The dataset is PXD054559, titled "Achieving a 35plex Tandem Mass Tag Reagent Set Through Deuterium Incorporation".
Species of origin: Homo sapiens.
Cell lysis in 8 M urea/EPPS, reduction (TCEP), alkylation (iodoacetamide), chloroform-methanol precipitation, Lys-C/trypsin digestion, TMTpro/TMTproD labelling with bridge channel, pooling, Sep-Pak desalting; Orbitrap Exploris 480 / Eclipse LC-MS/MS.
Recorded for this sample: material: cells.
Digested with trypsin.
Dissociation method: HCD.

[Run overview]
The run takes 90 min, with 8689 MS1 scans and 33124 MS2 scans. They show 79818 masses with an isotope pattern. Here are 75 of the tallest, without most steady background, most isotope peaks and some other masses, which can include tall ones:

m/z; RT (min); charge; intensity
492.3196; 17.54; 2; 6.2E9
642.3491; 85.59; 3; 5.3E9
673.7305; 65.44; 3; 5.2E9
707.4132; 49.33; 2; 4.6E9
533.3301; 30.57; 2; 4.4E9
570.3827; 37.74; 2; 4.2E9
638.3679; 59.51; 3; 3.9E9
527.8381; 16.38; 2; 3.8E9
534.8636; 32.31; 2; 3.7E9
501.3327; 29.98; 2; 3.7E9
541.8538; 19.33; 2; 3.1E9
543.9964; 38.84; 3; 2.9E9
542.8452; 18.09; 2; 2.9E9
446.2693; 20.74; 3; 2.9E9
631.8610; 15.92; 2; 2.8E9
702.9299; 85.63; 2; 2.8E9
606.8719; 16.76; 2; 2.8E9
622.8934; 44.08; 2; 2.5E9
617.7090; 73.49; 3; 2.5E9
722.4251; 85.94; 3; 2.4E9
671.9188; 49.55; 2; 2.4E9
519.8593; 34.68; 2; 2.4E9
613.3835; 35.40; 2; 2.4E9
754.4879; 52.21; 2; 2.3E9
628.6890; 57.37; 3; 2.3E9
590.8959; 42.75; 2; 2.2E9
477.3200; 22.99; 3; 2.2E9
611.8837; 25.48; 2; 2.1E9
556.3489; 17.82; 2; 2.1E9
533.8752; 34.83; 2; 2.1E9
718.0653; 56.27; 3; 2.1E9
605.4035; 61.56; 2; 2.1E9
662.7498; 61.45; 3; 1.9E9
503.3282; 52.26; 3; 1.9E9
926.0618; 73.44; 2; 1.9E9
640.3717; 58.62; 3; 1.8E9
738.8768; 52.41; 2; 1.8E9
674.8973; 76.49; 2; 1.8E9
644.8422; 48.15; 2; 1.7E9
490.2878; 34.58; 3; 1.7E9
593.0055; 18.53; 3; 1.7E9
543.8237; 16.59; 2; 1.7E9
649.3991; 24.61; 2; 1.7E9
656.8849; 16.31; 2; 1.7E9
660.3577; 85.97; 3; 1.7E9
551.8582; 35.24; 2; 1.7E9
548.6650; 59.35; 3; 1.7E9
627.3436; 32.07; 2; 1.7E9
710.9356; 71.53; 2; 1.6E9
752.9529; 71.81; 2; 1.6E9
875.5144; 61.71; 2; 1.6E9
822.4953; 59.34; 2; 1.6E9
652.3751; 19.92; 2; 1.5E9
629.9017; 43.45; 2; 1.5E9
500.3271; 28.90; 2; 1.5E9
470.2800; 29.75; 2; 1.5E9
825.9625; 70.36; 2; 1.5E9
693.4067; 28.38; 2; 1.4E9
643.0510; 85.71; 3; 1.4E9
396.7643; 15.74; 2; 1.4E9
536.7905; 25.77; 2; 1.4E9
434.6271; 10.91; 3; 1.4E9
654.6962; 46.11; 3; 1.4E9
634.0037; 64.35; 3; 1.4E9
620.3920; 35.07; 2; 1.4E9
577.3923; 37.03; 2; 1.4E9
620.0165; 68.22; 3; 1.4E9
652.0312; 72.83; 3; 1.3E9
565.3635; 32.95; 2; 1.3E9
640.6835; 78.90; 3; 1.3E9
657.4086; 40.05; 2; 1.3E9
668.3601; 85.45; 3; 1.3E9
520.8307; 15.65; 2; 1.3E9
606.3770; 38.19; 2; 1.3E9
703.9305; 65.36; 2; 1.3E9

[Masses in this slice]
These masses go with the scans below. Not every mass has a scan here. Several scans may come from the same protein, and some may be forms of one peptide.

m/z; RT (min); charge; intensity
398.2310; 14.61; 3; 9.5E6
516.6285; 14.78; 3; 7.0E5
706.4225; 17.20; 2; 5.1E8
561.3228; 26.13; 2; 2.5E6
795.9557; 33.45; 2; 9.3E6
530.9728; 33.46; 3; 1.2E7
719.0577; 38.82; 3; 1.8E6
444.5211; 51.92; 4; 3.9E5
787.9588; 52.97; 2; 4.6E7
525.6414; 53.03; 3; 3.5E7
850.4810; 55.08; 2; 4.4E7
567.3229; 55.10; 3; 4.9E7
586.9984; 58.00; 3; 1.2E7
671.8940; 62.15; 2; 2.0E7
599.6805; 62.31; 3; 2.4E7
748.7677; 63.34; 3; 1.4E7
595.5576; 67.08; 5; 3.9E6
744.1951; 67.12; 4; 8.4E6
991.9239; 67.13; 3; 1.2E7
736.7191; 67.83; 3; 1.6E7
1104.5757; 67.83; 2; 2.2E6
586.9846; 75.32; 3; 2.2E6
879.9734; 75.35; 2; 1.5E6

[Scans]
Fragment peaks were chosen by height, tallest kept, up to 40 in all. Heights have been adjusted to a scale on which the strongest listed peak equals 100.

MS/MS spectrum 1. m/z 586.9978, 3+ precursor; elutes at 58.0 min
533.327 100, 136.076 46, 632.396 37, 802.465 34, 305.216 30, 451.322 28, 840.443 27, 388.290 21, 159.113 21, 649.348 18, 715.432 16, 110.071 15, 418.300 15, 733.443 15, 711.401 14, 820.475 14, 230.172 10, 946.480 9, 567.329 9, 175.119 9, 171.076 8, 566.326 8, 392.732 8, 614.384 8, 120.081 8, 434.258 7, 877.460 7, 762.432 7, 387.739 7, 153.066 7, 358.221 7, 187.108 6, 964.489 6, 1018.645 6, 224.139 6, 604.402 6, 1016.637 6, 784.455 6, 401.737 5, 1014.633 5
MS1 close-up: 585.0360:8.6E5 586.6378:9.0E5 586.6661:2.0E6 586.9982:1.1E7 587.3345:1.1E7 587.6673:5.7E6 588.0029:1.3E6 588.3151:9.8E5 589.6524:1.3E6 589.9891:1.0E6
Peptide candidates:
1. [+304.2071]-LDVTSVED[-18.0106]YK[+304.2071] - favoured, 80%
2. [+304.2071]-LDVTS[-18.0106]VEDYK[+304.2071] - outside chance, 5%
Positional isomers that this scan does not fully resolve.
From: T-complex protein 1 subunit epsilon (CCT5, P48643)
Peak identities (top candidate):
533.327 100 <b2>, 136.076 46 <imm. Y>, 632.396 37 <b3>, 802.465 34 <b5-H2O>, 305.216 30 <tag ion>, 451.322 28 <y1>, 840.443 27 <y4>, 388.290 21 <?>, 159.113 21 <internal SV-CO>, 649.348 18 <?>, 715.432 16 <b4-H2O>, 110.071 15 <?>, 418.300 15 <b1>, 733.443 15 <b4>, 711.401 14 <y3>, 820.475 14 <b5>, 230.172 10 <?>, 946.480 9 <?>, 567.329 9 <?>, 175.119 9 <?>, 171.076 8 <?>, 566.326 8 <?>, 392.732 8 <?>, 614.384 8 <y2>, 120.081 8 <?>, 434.258 7 <?>, 877.460 7 <?>, 762.432 7 <?>, 387.739 7 <?>, 153.066 7 <?>, 358.221 7 <?>, 187.108 6 <internal SV>, 964.489 6 <?>, 1018.645 6 <?>, 224.139 6 <?>, 604.402 6 <a3>, 1016.637 6 <?>, 784.455 6 <?>, 401.737 5 <?>, 1014.633 5 <?>

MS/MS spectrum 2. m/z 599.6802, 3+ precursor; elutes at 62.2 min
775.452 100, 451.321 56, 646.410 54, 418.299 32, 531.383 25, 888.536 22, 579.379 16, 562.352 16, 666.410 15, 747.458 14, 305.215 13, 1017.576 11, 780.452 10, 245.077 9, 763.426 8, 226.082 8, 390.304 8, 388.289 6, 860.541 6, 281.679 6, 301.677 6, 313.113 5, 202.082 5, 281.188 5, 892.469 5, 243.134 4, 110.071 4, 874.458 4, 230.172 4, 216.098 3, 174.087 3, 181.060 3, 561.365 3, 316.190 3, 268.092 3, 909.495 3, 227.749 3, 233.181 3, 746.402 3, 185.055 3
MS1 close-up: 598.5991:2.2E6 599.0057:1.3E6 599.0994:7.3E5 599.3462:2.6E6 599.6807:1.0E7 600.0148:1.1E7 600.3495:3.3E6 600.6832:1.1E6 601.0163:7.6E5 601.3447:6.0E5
Peptide candidates:
1. [+304.2071]-LIDELENSQK[+304.2071] - secure, 99%
From: Kinesin-like protein KIF21A (KIF21A, Q7Z4S6)
Peak identities:
775.452 100 <b4>, 451.321 56 <y1>, 646.410 54 <b3>, 418.299 32 <b1>, 531.383 25 <b2>, 888.536 22 <b5>, 579.379 16 <y2>, 562.352 16 <y2-NH3>, 666.410 15 <y3>, 747.458 14 <a4>, 305.215 13 <tag ion>, 1017.576 11 <b6>, 780.452 10 <y4>, 245.077 9 <internal DE>, 763.426 8 <y4-NH3>, 226.082 8 <?>, 390.304 8 <a1>, 388.289 6 <?>, 860.541 6 <a5>, 281.679 6 <y2-NH3²⁺>, 301.677 6 <?>, 313.113 5 <?>, 202.082 5 <internal NS>, 281.188 5 <?>, 892.469 5 <y5-NH3>, 243.134 4 <internal EL>, 110.071 4 <?>, 874.458 4 <?>, 230.172 4 <?>, 216.098 3 <internal SQ>, 174.087 3 <internal NS-CO>, 181.060 3 <?>, 561.365 3 <y2-H2O>, 316.190 3 <?>, 268.092 3 <?>, 909.495 3 <y5>, 227.749 3 <?>, 233.181 3 <?>, 746.402 3 <?>, 185.055 3 <?>

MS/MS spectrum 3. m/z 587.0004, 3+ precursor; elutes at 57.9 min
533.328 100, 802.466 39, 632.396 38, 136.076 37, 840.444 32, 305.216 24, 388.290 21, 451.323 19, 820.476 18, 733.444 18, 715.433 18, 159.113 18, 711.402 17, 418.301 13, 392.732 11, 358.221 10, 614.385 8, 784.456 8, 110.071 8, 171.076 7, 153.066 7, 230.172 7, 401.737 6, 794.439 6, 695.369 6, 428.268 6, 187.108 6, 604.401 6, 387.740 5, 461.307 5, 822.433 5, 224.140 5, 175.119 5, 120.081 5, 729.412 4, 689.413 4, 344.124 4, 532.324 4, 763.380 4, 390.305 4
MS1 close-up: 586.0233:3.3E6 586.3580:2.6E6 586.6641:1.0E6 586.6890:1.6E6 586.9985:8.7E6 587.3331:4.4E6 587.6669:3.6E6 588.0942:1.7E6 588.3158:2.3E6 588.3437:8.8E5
Peptide candidates:
1. [+304.2071]-LDVTSVED[-18.0106]YK[+304.2071] - uncertain, 45%
2. [+304.2071]-LDVTSVE[-18.0106]DYK[+304.2071] - outside chance, 30%
3. [+304.2071]-LDVTS[-18.0106]VEDYK[+304.2071] - outside chance, 10%
4. [+304.2071]-LDVT[-18.0106]SVEDYK[+304.2071] - outside chance, 5%
Positional isomers that this scan does not fully resolve.
From: T-complex protein 1 subunit epsilon (CCT5, P48643)
Peak identities (top candidate):
533.328 100 <b2>, 802.466 39 <b5-H2O>, 632.396 38 <b3>, 136.076 37 <imm. Y>, 840.444 32 <y4>, 305.216 24 <tag ion>, 388.290 21 <?>, 451.323 19 <y1>, 820.476 18 <b5>, 733.444 18 <b4>, 715.433 18 <b4-H2O>, 159.113 18 <internal SV-CO>, 711.402 17 <y3>, 418.301 13 <b1>, 392.732 11 <?>, 358.221 10 <?>, 614.385 8 <y2>, 784.456 8 <?>, 110.071 8 <?>, 171.076 7 <?>, 153.066 7 <?>, 230.172 7 <?>, 401.737 6 <?>, 794.439 6 <?>, 695.369 6 <?>, 428.268 6 <?>, 187.108 6 <internal SV>, 604.401 6 <a3>, 387.740 5 <?>, 461.307 5 <?>, 822.433 5 <y4-H2O>, 224.140 5 <?>, 175.119 5 <?>, 120.081 5 <?>, 729.412 4 <?>, 689.413 4 <?>, 344.124 4 <?>, 532.324 4 <?>, 763.380 4 <?>, 390.305 4 <a1>

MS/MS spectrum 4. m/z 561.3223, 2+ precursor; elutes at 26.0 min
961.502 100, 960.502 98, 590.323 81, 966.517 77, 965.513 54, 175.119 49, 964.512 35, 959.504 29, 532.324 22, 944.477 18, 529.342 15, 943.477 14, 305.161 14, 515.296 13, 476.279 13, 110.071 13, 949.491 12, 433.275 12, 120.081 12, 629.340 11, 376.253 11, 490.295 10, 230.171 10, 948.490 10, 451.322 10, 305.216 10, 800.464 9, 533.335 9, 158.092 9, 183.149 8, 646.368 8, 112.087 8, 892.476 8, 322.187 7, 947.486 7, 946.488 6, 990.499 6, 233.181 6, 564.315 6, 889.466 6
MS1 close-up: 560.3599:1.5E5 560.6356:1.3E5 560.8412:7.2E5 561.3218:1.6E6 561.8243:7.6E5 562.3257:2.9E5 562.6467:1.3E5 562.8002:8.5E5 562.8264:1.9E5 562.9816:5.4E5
Peptide candidates:
1. [+304.2071]-GNNPIFR - probable, 95%
From: Delta(24)-sterol reductase (DHCR24, Q15392)
Peak identities:
961.502 100 <?>, 960.502 98 <?>, 590.323 81 <b3>, 966.517 77 <?>, 965.513 54 <?>, 175.119 49 <y1>, 964.512 35 <?>, 959.504 29 <?>, 532.324 22 <y4>, 944.477 18 <?>, 529.342 15 <?>, 943.477 14 <?>, 305.161 14 <y2-NH3>, 515.296 13 <y4-NH3>, 476.279 13 <b2>, 110.071 13 <?>, 949.491 12 <?>, 433.275 12 <?>, 120.081 12 <imm. F>, 629.340 11 <y5-NH3>, 376.253 11 <?>, 490.295 10 <?>, 230.171 10 <?>, 948.490 10 <?>, 451.322 10 <?>, 305.216 10 <tag ion>, 800.464 9 <b5>, 533.335 9 <?>, 158.092 9 <y1-NH3>, 183.149 8 <?>, 646.368 8 <y5>, 112.087 8 <imm. R-NH3>, 892.476 8 <?>, 322.187 7 <y2>, 947.486 7 <?>, 946.488 6 <?>, 990.499 6 <?>, 233.181 6 <?>, 564.315 6 <?>, 889.466 6 <?>

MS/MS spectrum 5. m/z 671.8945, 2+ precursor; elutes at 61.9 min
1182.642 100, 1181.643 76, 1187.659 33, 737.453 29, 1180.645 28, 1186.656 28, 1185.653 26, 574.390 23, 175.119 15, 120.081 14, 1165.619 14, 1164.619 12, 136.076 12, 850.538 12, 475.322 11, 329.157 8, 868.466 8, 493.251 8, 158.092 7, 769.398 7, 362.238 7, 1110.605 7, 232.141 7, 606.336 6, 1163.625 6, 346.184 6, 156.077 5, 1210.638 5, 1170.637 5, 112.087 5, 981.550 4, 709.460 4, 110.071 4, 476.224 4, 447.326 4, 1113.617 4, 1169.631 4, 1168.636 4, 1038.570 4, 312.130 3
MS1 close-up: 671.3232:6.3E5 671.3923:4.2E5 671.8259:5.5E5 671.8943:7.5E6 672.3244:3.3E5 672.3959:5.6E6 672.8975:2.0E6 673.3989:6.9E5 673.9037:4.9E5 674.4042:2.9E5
Peptide candidates:
1. [+304.2071]-GIVYIFNGR - secure, 99%
From: Integrin alpha-V (ITGAV, P06756)
Peak identities:
1182.642 100 <?>, 1181.643 76 <?>, 1187.659 33 <?>, 737.453 29 <b4>, 1180.645 28 <?>, 1186.656 28 <?>, 1185.653 26 <?>, 574.390 23 <b3>, 175.119 15 <y1>, 120.081 14 <imm. F>, 1165.619 14 <?>, 1164.619 12 <?>, 136.076 12 <imm. Y>, 850.538 12 <b5>, 475.322 11 <b2>, 329.157 8 <y3-NH3>, 868.466 8 <y7>, 493.251 8 <y4>, 158.092 7 <y1-NH3>, 769.398 7 <y6>, 362.238 7 <b1>, 1110.605 7 <?>, 232.141 7 <y2>, 606.336 6 <y5>, 1163.625 6 <?>, 346.184 6 <y3>, 156.077 5 <?>, 1210.638 5 <?>, 1170.637 5 <?>, 112.087 5 <imm. R-NH3>, 981.550 4 <y8>, 709.460 4 <a4>, 110.071 4 <?>, 476.224 4 <y4-NH3>, 447.326 4 <a2>, 1113.617 4 <?>, 1169.631 4 <?>, 1168.636 4 <?>, 1038.570 4 <?>, 312.130 3 <?>

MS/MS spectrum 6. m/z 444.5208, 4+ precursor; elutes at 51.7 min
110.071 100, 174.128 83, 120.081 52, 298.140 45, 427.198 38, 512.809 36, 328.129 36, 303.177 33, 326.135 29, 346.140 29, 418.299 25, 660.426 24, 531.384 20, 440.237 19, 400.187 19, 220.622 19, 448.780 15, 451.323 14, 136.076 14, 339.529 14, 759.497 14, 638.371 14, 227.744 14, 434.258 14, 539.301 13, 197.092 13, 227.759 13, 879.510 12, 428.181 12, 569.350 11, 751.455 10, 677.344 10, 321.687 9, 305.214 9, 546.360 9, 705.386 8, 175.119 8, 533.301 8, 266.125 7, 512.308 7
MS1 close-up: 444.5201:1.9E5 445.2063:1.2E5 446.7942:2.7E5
Peptide candidates:
1. [+304.2071]-LLEVHQLVVHAGR - secure, 99%
From: Zinc finger protein 574 (ZNF574, Q6ZN55)
Peak identities:
110.071 100 <imm. H>, 174.128 83 <?>, 120.081 52 <?>, 298.140 45 <?>, 427.198 38 <?>, 512.809 36 <b6²⁺>, 328.129 36 <?>, 303.177 33 <y3>, 326.135 29 <?>, 346.140 29 <?>, 418.299 25 <b1>, 660.426 24 <b3>, 531.384 20 <b2>, 440.237 19 <y4>, 400.187 19 <?>, 220.622 19 <y4²⁺>, 448.780 15 <b5²⁺>, 451.323 14 <?>, 136.076 14 <?>, 339.529 14 <y9³⁺>, 759.497 14 <b4>, 638.371 14 <y6>, 227.744 14 <?>, 434.258 14 <?>, 539.301 13 <y5>, 197.092 13 <?>, 227.759 13 <?>, 879.510 12 <y8>, 428.181 12 <?>, 569.350 11 <b7²⁺>, 751.455 10 <y7>, 677.344 10 <?>, 321.687 9 <?>, 305.214 9 <tag ion>, 546.360 9 <?>, 705.386 8 <?>, 175.119 8 <y1>, 533.301 8 <?>, 266.125 7 <internal HQ>, 512.308 7 <?>

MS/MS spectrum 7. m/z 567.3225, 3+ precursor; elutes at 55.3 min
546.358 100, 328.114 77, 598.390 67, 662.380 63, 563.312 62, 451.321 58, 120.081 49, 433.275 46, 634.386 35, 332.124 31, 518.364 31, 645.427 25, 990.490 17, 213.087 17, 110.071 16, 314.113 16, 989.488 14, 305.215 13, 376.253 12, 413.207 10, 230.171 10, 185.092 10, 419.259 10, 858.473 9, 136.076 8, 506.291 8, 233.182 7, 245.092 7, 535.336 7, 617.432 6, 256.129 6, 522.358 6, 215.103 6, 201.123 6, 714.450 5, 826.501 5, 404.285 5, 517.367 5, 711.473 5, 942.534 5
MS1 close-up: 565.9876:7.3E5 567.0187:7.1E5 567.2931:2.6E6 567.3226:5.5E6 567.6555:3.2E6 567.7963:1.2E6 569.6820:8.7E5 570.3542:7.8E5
Peptide candidates:
1. [+304.2071]-NSGVPDDIFK[+304.2071] - secure, 99%
From: Protein flightless-1 homolog (FLII, Q13045)
Peak identities:
546.358 100 <?>, 328.114 77 <internal PDD>, 598.390 67 <y2>, 662.380 63 <b4>, 563.312 62 <b3>, 451.321 58 <y1>, 120.081 49 <imm. F>, 433.275 46 <?>, 634.386 35 <a4>, 332.124 31 <?>, 518.364 31 <?>, 645.427 25 <?>, 990.490 17 <?>, 213.087 17 <?>, 110.071 16 <?>, 314.113 16 <?>, 989.488 14 <b7>, 305.215 13 <tag ion>, 376.253 12 <?>, 413.207 10 <?>, 230.171 10 <?>, 185.092 10 <?>, 419.259 10 <b1>, 858.473 9 <?>, 136.076 8 <?>, 506.291 8 <b2>, 233.182 7 <?>, 245.092 7 <?>, 535.336 7 <?>, 617.432 6 <?>, 256.129 6 <?>, 522.358 6 <?>, 215.103 6 <?>, 201.123 6 <?>, 714.450 5 <?>, 826.501 5 <y4>, 404.285 5 <?>, 517.367 5 <?>, 711.473 5 <y3>, 942.534 5 <?>

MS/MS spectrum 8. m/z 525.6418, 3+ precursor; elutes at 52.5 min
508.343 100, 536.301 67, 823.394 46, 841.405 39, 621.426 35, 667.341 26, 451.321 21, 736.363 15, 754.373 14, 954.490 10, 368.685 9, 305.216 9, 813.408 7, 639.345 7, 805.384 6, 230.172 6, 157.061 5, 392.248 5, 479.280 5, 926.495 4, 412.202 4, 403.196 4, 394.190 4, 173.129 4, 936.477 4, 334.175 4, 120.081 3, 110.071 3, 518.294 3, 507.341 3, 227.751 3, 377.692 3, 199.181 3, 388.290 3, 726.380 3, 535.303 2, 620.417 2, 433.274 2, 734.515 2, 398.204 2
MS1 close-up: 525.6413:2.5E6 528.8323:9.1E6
Peptide candidates:
1. [+304.2071]-SSGMSSLLGK[+304.2071] - secure, 99%
From: Craniofacial development protein 1 (CFDP1, Q9UEE9)
Peak identities:
508.343 100 <y2>, 536.301 67 <b3>, 823.394 46 <b6-H2O>, 841.405 39 <b6>, 621.426 35 <y3>, 667.341 26 <b4>, 451.321 21 <y1>, 736.363 15 <b5-H2O>, 754.373 14 <b5>, 954.490 10 <b7>, 368.685 9 <?>, 305.216 9 <tag ion>, 813.408 7 <a6>, 639.345 7 <a4>, 805.384 6 <?>, 230.172 6 <?>, 157.061 5 <?>, 392.248 5 <b1>, 479.280 5 <b2>, 926.495 4 <a7>, 412.202 4 <?>, 403.196 4 <?>, 394.190 4 <?>, 173.129 4 <?>, 936.477 4 <b7-H2O>, 334.175 4 <?>, 120.081 3 <?>, 110.071 3 <?>, 518.294 3 <b3-H2O>, 507.341 3 <?>, 227.751 3 <?>, 377.692 3 <?>, 199.181 3 <?>, 388.290 3 <?>, 726.380 3 <a5>, 535.303 2 <?>, 620.417 2 <?>, 433.274 2 <?>, 734.515 2 <y4>, 398.204 2 <?>

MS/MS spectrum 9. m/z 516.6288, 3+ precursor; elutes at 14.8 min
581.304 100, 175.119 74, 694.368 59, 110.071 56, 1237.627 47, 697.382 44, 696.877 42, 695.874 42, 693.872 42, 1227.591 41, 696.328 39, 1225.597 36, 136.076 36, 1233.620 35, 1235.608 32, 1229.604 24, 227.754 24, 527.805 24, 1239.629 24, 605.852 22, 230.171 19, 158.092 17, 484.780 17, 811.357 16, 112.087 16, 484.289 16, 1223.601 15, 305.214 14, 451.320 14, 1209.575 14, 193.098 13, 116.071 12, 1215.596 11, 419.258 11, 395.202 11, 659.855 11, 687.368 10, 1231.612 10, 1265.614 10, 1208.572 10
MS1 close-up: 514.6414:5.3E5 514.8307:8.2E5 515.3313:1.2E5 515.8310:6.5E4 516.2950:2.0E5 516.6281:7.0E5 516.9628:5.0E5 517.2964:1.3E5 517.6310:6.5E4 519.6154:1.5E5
Peptide candidates:
1. [+304.2071]-K[+304.2071]DDSVGYR - secure, 99%
From: ER membrane protein complex subunit 1 (EMC1, Q8N766)
Peak identities:
581.304 100 <y5>, 175.119 74 <y1>, 694.368 59 <?>, 110.071 56 <?>, 1237.627 47 <?>, 697.382 44 <?>, 696.877 42 <?>, 695.874 42 <?>, 693.872 42 <?>, 1227.591 41 <?>, 696.328 39 <y6>, 1225.597 36 <?>, 136.076 36 <imm. Y>, 1233.620 35 <?>, 1235.608 32 <?>, 1229.604 24 <?>, 227.754 24 <?>, 527.805 24 <b4²⁺>, 1239.629 24 <?>, 605.852 22 <b6²⁺>, 230.171 19 <?>, 158.092 17 <y1-NH3>, 484.780 17 <?>, 811.357 16 <y7>, 112.087 16 <imm. R-NH3>, 484.289 16 <b3²⁺>, 1223.601 15 <?>, 305.214 14 <tag ion>, 451.320 14 <?>, 1209.575 14 <?>, 193.098 13 <?>, 116.071 12 <?>, 1215.596 11 <?>, 419.258 11 <?>, 395.202 11 <y3>, 659.855 11 <?>, 687.368 10 <?>, 1231.612 10 <?>, 1265.614 10 <?>, 1208.572 10 <?>

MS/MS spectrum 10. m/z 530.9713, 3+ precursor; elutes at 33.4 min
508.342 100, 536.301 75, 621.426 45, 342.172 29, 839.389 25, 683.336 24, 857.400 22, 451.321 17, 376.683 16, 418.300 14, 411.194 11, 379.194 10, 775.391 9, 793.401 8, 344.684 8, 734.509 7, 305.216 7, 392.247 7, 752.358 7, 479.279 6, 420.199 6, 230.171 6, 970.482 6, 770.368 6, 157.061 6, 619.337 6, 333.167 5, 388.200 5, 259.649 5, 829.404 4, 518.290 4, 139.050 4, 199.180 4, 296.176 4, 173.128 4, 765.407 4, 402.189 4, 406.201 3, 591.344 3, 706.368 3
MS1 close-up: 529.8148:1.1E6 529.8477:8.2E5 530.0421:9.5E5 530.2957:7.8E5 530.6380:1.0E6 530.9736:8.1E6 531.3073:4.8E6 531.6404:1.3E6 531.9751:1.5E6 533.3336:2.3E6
Against scan 8, the neutral mass is about 15.99 Da heavier. Recurring here: scan 8's b1, b2, b3, y1, y2, y3 and y4. Moved by the same mass: scan 8's b4 to 683.336, b5 to 770.368, b6 to 857.400, b7 to 970.482.
Peptide candidates:
1. [+304.2071]-SSGM[+15.9949]SSLLGK[+304.2071] - secure, 99%
From: Craniofacial development protein 1 (CFDP1, Q9UEE9)
Peak identities:
508.342 100 <y2>, 536.301 75 <b3>, 621.426 45 <y3>, 342.172 29 <?>, 839.389 25 <b6-H2O>, 683.336 24 <b4>, 857.400 22 <b6>, 451.321 17 <y1>, 376.683 16 <?>, 418.300 14 <?>, 411.194 11 <?>, 379.194 10 <?>, 775.391 9 <?>, 793.401 8 <b6-CH4SO>, 344.684 8 <?>, 734.509 7 <y4>, 305.216 7 <tag ion>, 392.247 7 <b1>, 752.358 7 <b5-H2O>, 479.279 6 <b2>, 420.199 6 <?>, 230.171 6 <?>, 970.482 6 <b7>, 770.368 6 <b5>, 157.061 6 <?>, 619.337 6 <b4-CH4SO>, 333.167 5 <?>, 388.200 5 <?>, 259.649 5 <?>, 829.404 4 <a6>, 518.290 4 <b3-H2O>, 139.050 4 <?>, 199.180 4 <?>, 296.176 4 <?>, 173.128 4 <?>, 765.407 4 <?>, 402.189 4 <?>, 406.201 3 <?>, 591.344 3 <?>, 706.368 3 <b5-CH4SO>

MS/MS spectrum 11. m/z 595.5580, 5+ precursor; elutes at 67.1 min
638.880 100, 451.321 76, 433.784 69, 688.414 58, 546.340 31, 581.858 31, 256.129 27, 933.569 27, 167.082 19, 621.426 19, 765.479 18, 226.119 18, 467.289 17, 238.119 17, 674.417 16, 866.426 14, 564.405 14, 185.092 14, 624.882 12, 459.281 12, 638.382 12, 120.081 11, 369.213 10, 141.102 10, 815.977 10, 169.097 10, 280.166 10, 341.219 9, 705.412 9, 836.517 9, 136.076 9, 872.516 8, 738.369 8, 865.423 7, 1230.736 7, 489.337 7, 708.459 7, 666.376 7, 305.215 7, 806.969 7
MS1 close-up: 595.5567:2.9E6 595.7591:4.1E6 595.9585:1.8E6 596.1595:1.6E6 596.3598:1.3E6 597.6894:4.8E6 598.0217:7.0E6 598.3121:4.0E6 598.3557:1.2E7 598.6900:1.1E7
Peptide candidates:
1. [+304.2071]-EK[+304.2071]PQANVPSALPSLPAGSGLK[+304.2071] - secure, 99%
From: Craniofacial development protein 1 (CFDP1, Q9UEE9)
Peak identities:
638.880 100 <b6²⁺>, 451.321 76 <y1>, 433.784 69 <b2²⁺>, 688.414 58 <b7²⁺>, 546.340 31 <b4²⁺>, 581.858 31 <b5²⁺>, 256.129 27 <internal PSA>, 933.569 27 <y7>, 167.082 19 <internal PS-H2O>, 621.426 19 <y3>, 765.479 18 <y5>, 226.119 18 <internal PQ>, 467.289 17 <y7²⁺>, 238.119 17 <internal PSA-H2O>, 674.417 16 <?>, 866.426 14 <?>, 564.405 14 <y2>, 185.092 14 <internal PS>, 624.882 12 <?>, 459.281 12 <?>, 638.382 12 <?>, 120.081 11 <?>, 369.213 10 <internal PSAL>, 141.102 10 <internal PA-CO>, 815.977 10 <b10²⁺>, 169.097 10 <internal PA>, 280.166 10 <?>, 341.219 9 <?>, 705.412 9 <?>, 836.517 9 <y6>, 136.076 9 <?>, 872.516 8 <b11²⁺>, 738.369 8 <?>, 865.423 7 <?>, 1230.736 7 <y10>, 489.337 7 <?>, 708.459 7 <y4>, 666.376 7 <?>, 305.215 7 <tag ion>, 806.969 7 <b10-H2O²⁺>

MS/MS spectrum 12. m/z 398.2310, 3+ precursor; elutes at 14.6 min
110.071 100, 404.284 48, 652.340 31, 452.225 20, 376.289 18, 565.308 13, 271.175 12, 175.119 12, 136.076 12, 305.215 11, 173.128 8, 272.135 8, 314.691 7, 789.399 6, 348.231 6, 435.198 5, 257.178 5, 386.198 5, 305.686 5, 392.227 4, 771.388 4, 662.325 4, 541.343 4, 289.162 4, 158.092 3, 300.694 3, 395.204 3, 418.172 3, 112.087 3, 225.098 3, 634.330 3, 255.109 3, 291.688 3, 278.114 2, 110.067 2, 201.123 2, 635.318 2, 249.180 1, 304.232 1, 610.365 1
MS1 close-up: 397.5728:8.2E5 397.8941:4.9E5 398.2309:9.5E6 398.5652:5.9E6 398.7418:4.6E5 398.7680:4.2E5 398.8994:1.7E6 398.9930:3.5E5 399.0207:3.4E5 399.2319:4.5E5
Peptide candidates:
1. [+304.2071]-VHSIYNR - secure, 99%
From: Cleavage stimulation factor subunit 3 (CSTF3, Q12996)
Peak identities:
110.071 100 <imm. H>, 404.284 48 <b1>, 652.340 31 <y5>, 452.225 20 <y3>, 376.289 18 <a1>, 565.308 13 <y4>, 271.175 12 <b2²⁺>, 175.119 12 <y1>, 136.076 12 <imm. Y>, 305.215 11 <tag ion>, 173.128 8 <internal SI-CO>, 272.135 8 <y2-NH3>, 314.691 7 <b3²⁺>, 789.399 6 <y6>, 348.231 6 <?>, 435.198 5 <y3-NH3>, 257.178 5 <?>, 386.198 5 <y6-H2O²⁺>, 305.686 5 <b3-H2O²⁺>, 392.227 4 <p-H2O³⁺>, 771.388 4 <y6-H2O>, 662.325 4 <?>, 541.343 4 <b2>, 289.162 4 <y2>, 158.092 3 <y1-NH3>, 300.694 3 <?>, 395.204 3 <y6²⁺>, 418.172 3 <?>, 112.087 3 <imm. R-NH3>, 225.098 3 <internal HS>, 634.330 3 <y5-H2O>, 255.109 3 <?>, 291.688 3 <?>, 278.114 2 <internal YN>, 110.067 2 <?>, 201.123 2 <internal SI>, 635.318 2 <y5-NH3>, 249.180 1 <?>, 304.232 1 <?>, 610.365 1 <b3-H2O>

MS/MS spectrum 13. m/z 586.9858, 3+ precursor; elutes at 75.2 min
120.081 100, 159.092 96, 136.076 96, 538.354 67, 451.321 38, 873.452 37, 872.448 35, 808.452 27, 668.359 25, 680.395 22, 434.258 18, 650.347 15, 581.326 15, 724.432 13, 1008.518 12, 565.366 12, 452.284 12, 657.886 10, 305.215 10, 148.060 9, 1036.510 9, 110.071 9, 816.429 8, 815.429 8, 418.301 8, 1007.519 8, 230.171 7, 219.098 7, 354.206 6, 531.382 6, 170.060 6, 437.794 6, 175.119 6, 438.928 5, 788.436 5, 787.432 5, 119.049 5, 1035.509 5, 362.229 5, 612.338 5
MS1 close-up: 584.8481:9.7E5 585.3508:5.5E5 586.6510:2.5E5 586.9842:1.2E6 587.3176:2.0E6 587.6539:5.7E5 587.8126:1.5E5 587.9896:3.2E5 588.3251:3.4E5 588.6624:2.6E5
Peptide candidates:
1. [+304.2071]-EFSFGYWSK[+304.2071] - secure, 99%
From: Coiled-coil domain-containing protein 174 (CCDC174, Q6PII3)
Peak identities:
120.081 100 <imm. F>, 159.092 96 <imm. W>, 136.076 96 <imm. Y>, 538.354 67 <y2>, 451.321 38 <y1>, 873.452 37 <b5 M+1>, 872.448 35 <b5>, 808.452 27 <?>, 668.359 25 <b3>, 680.395 22 <?>, 434.258 18 <b1>, 650.347 15 <b3-H2O>, 581.326 15 <b2>, 724.432 13 <y3>, 1008.518 12 <?>, 565.366 12 <?>, 452.284 12 <?>, 657.886 10 <?>, 305.215 10 <tag ion>, 148.060 9 <?>, 1036.510 9 <?>, 110.071 9 <?>, 816.429 8 <b4 M+1>, 815.429 8 <b4>, 418.301 8 <?>, 1007.519 8 <a6>, 230.171 7 <?>, 219.098 7 <?>, 354.206 6 <y3-NH3²⁺>, 531.382 6 <?>, 170.060 6 <?>, 437.794 6 <?>, 175.119 6 <?>, 438.928 5 <?>, 788.436 5 <a4 M+1>, 787.432 5 <a4>, 119.049 5 <?>, 1035.509 5 <b6>, 362.229 5 <?>, 612.338 5 <?>

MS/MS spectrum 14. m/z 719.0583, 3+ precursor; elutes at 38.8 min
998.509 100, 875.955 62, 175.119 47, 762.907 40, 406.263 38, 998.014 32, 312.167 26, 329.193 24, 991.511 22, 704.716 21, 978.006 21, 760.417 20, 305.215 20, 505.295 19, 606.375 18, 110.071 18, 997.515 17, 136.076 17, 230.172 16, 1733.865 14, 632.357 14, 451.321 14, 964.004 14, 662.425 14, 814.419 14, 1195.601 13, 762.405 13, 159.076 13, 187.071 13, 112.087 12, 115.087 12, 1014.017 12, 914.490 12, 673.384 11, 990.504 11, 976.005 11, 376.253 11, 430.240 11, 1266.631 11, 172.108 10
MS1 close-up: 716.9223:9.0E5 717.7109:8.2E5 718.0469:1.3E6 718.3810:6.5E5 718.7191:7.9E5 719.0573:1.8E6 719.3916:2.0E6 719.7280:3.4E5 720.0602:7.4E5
Peptide candidates:
1. [+304.2071]-TPEAGLAGRPSPWTTPGR - probable, 90%
From: Filamin-binding LIM protein 1 (FBLIM1, Q8WUP2)
Peak identities:
998.509 100 <y9>, 875.955 62 <?>, 175.119 47 <y1>, 762.907 40 <?>, 406.263 38 <b1>, 998.014 32 <?>, 312.167 26 <y3-NH3>, 329.193 24 <y3>, 991.511 22 <?>, 704.716 21 <?>, 978.006 21 <?>, 760.417 20 <b5>, 305.215 20 <tag ion>, 505.295 19 <?>, 606.375 18 <?>, 110.071 18 <?>, 997.515 17 <?>, 136.076 17 <?>, 230.172 16 <?>, 1733.865 14 <?>, 632.357 14 <b3>, 451.321 14 <?>, 964.004 14 <?>, 662.425 14 <?>, 814.419 14 <y7>, 1195.601 13 <?>, 762.405 13 <y15²⁺>, 159.076 13 <?>, 187.071 13 <?>, 112.087 12 <imm. R-NH3>, 115.087 12 <?>, 1014.017 12 <?>, 914.490 12 <?>, 673.384 11 <?>, 990.504 11 <?>, 976.005 11 <?>, 376.253 11 <?>, 430.240 11 <y4>, 1266.631 11 <?>, 172.108 10 <?>

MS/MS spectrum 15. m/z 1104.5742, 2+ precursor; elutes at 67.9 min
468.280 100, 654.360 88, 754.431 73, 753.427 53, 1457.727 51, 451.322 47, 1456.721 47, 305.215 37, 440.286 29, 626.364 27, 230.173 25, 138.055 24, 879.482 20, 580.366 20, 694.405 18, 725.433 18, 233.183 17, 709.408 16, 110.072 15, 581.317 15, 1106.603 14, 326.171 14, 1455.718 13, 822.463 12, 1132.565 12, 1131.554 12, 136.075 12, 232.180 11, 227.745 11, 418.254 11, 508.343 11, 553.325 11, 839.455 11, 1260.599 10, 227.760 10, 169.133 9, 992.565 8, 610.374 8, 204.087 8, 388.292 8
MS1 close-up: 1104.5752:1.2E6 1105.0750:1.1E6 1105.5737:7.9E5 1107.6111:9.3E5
Peptide candidates:
1. [+304.2071]-YWVPVEYEEEEK[+304.2071] - secure, 99%
From: Protein flightless-1 homolog (FLII, Q13045)
Peak identities:
468.280 100 <b1>, 654.360 88 <b2>, 754.431 73 <?>, 753.427 53 <b3>, 1457.727 51 <?>, 451.322 47 <y1>, 1456.721 47 <?>, 305.215 37 <tag ion>, 440.286 29 <a1>, 626.364 27 <a2>, 230.173 25 <?>, 138.055 24 <?>, 879.482 20 <?>, 580.366 20 <y2>, 694.405 18 <?>, 725.433 18 <a3>, 233.183 17 <?>, 709.408 16 <y3>, 110.072 15 <?>, 581.317 15 <?>, 1106.603 14 <?>, 326.171 14 <internal PVE>, 1455.718 13 <y9>, 822.463 12 <?>, 1132.565 12 <?>, 1131.554 12 <?>, 136.075 12 <imm. Y>, 232.180 11 <?>, 227.745 11 <?>, 418.254 11 <?>, 508.343 11 <?>, 553.325 11 <?>, 839.455 11 <?>, 1260.599 10 <?>, 227.760 10 <?>, 169.133 9 <?>, 992.565 8 <?>, 610.374 8 <?>, 204.087 8 <?>, 388.292 8 <?>

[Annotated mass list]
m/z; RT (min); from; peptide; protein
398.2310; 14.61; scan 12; [+304.2071]-VHSIYNR; CSTF3
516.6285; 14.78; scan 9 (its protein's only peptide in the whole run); [+304.2071]-K[+304.2071]DDSVGYR; EMC1 (rests on one peptide)
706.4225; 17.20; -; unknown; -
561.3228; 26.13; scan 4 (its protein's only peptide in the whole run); [+304.2071]-GNNPIFR; DHCR24 (rests on one peptide)
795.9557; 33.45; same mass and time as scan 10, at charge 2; [+304.2071]-SSGM[+15.9949]SSLLGK[+304.2071]; CFDP1
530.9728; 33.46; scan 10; [+304.2071]-SSGM[+15.9949]SSLLGK[+304.2071]; CFDP1
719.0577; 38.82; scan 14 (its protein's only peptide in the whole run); [+304.2071]-TPEAGLAGRPSPWTTPGR; FBLIM1 (rests on one peptide)
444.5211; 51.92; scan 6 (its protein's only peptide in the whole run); [+304.2071]-LLEVHQLVVHAGR; ZNF574 (rests on one peptide)
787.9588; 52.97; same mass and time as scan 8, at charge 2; [+304.2071]-SSGMSSLLGK[+304.2071]; CFDP1
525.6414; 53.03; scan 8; [+304.2071]-SSGMSSLLGK[+304.2071]; CFDP1
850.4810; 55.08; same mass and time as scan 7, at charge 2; [+304.2071]-NSGVPDDIFK[+304.2071]; FLII
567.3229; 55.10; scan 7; [+304.2071]-NSGVPDDIFK[+304.2071]; FLII
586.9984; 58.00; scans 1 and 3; [+304.2071]-LDVTSVED[-18.0106]YK[+304.2071] (site uncertain); CCT5
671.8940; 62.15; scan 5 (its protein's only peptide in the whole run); [+304.2071]-GIVYIFNGR; ITGAV (rests on one peptide)
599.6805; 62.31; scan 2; [+304.2071]-LIDELENSQK[+304.2071]; KIF21A
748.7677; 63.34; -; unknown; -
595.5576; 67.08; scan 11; [+304.2071]-EK[+304.2071]PQANVPSALPSLPAGSGLK[+304.2071]; CFDP1
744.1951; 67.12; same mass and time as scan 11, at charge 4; [+304.2071]-EK[+304.2071]PQANVPSALPSLPAGSGLK[+304.2071]; CFDP1
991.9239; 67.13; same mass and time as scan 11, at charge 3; [+304.2071]-EK[+304.2071]PQANVPSALPSLPAGSGLK[+304.2071]; CFDP1
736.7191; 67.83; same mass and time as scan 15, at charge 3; [+304.2071]-YWVPVEYEEEEK[+304.2071]; FLII
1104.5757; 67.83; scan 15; [+304.2071]-YWVPVEYEEEEK[+304.2071]; FLII
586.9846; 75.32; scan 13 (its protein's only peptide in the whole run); [+304.2071]-EFSFGYWSK[+304.2071]; CCDC174 (rests on one peptide)
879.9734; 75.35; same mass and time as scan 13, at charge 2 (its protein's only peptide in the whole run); [+304.2071]-EFSFGYWSK[+304.2071]; CCDC174 (rests on one peptide)

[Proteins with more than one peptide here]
- Scans 7 and 15: 2 peptides of Protein flightless-1 homolog (FLII, Q13045). These scans cover residues 93-102 and 940-951 of its 1269 residues.
- Scans 8, 10 and 11: 2 peptides of Craniofacial development protein 1 (CFDP1, Q9UEE9). These scans cover residues 199-219 and 221-230 of its 299 residues.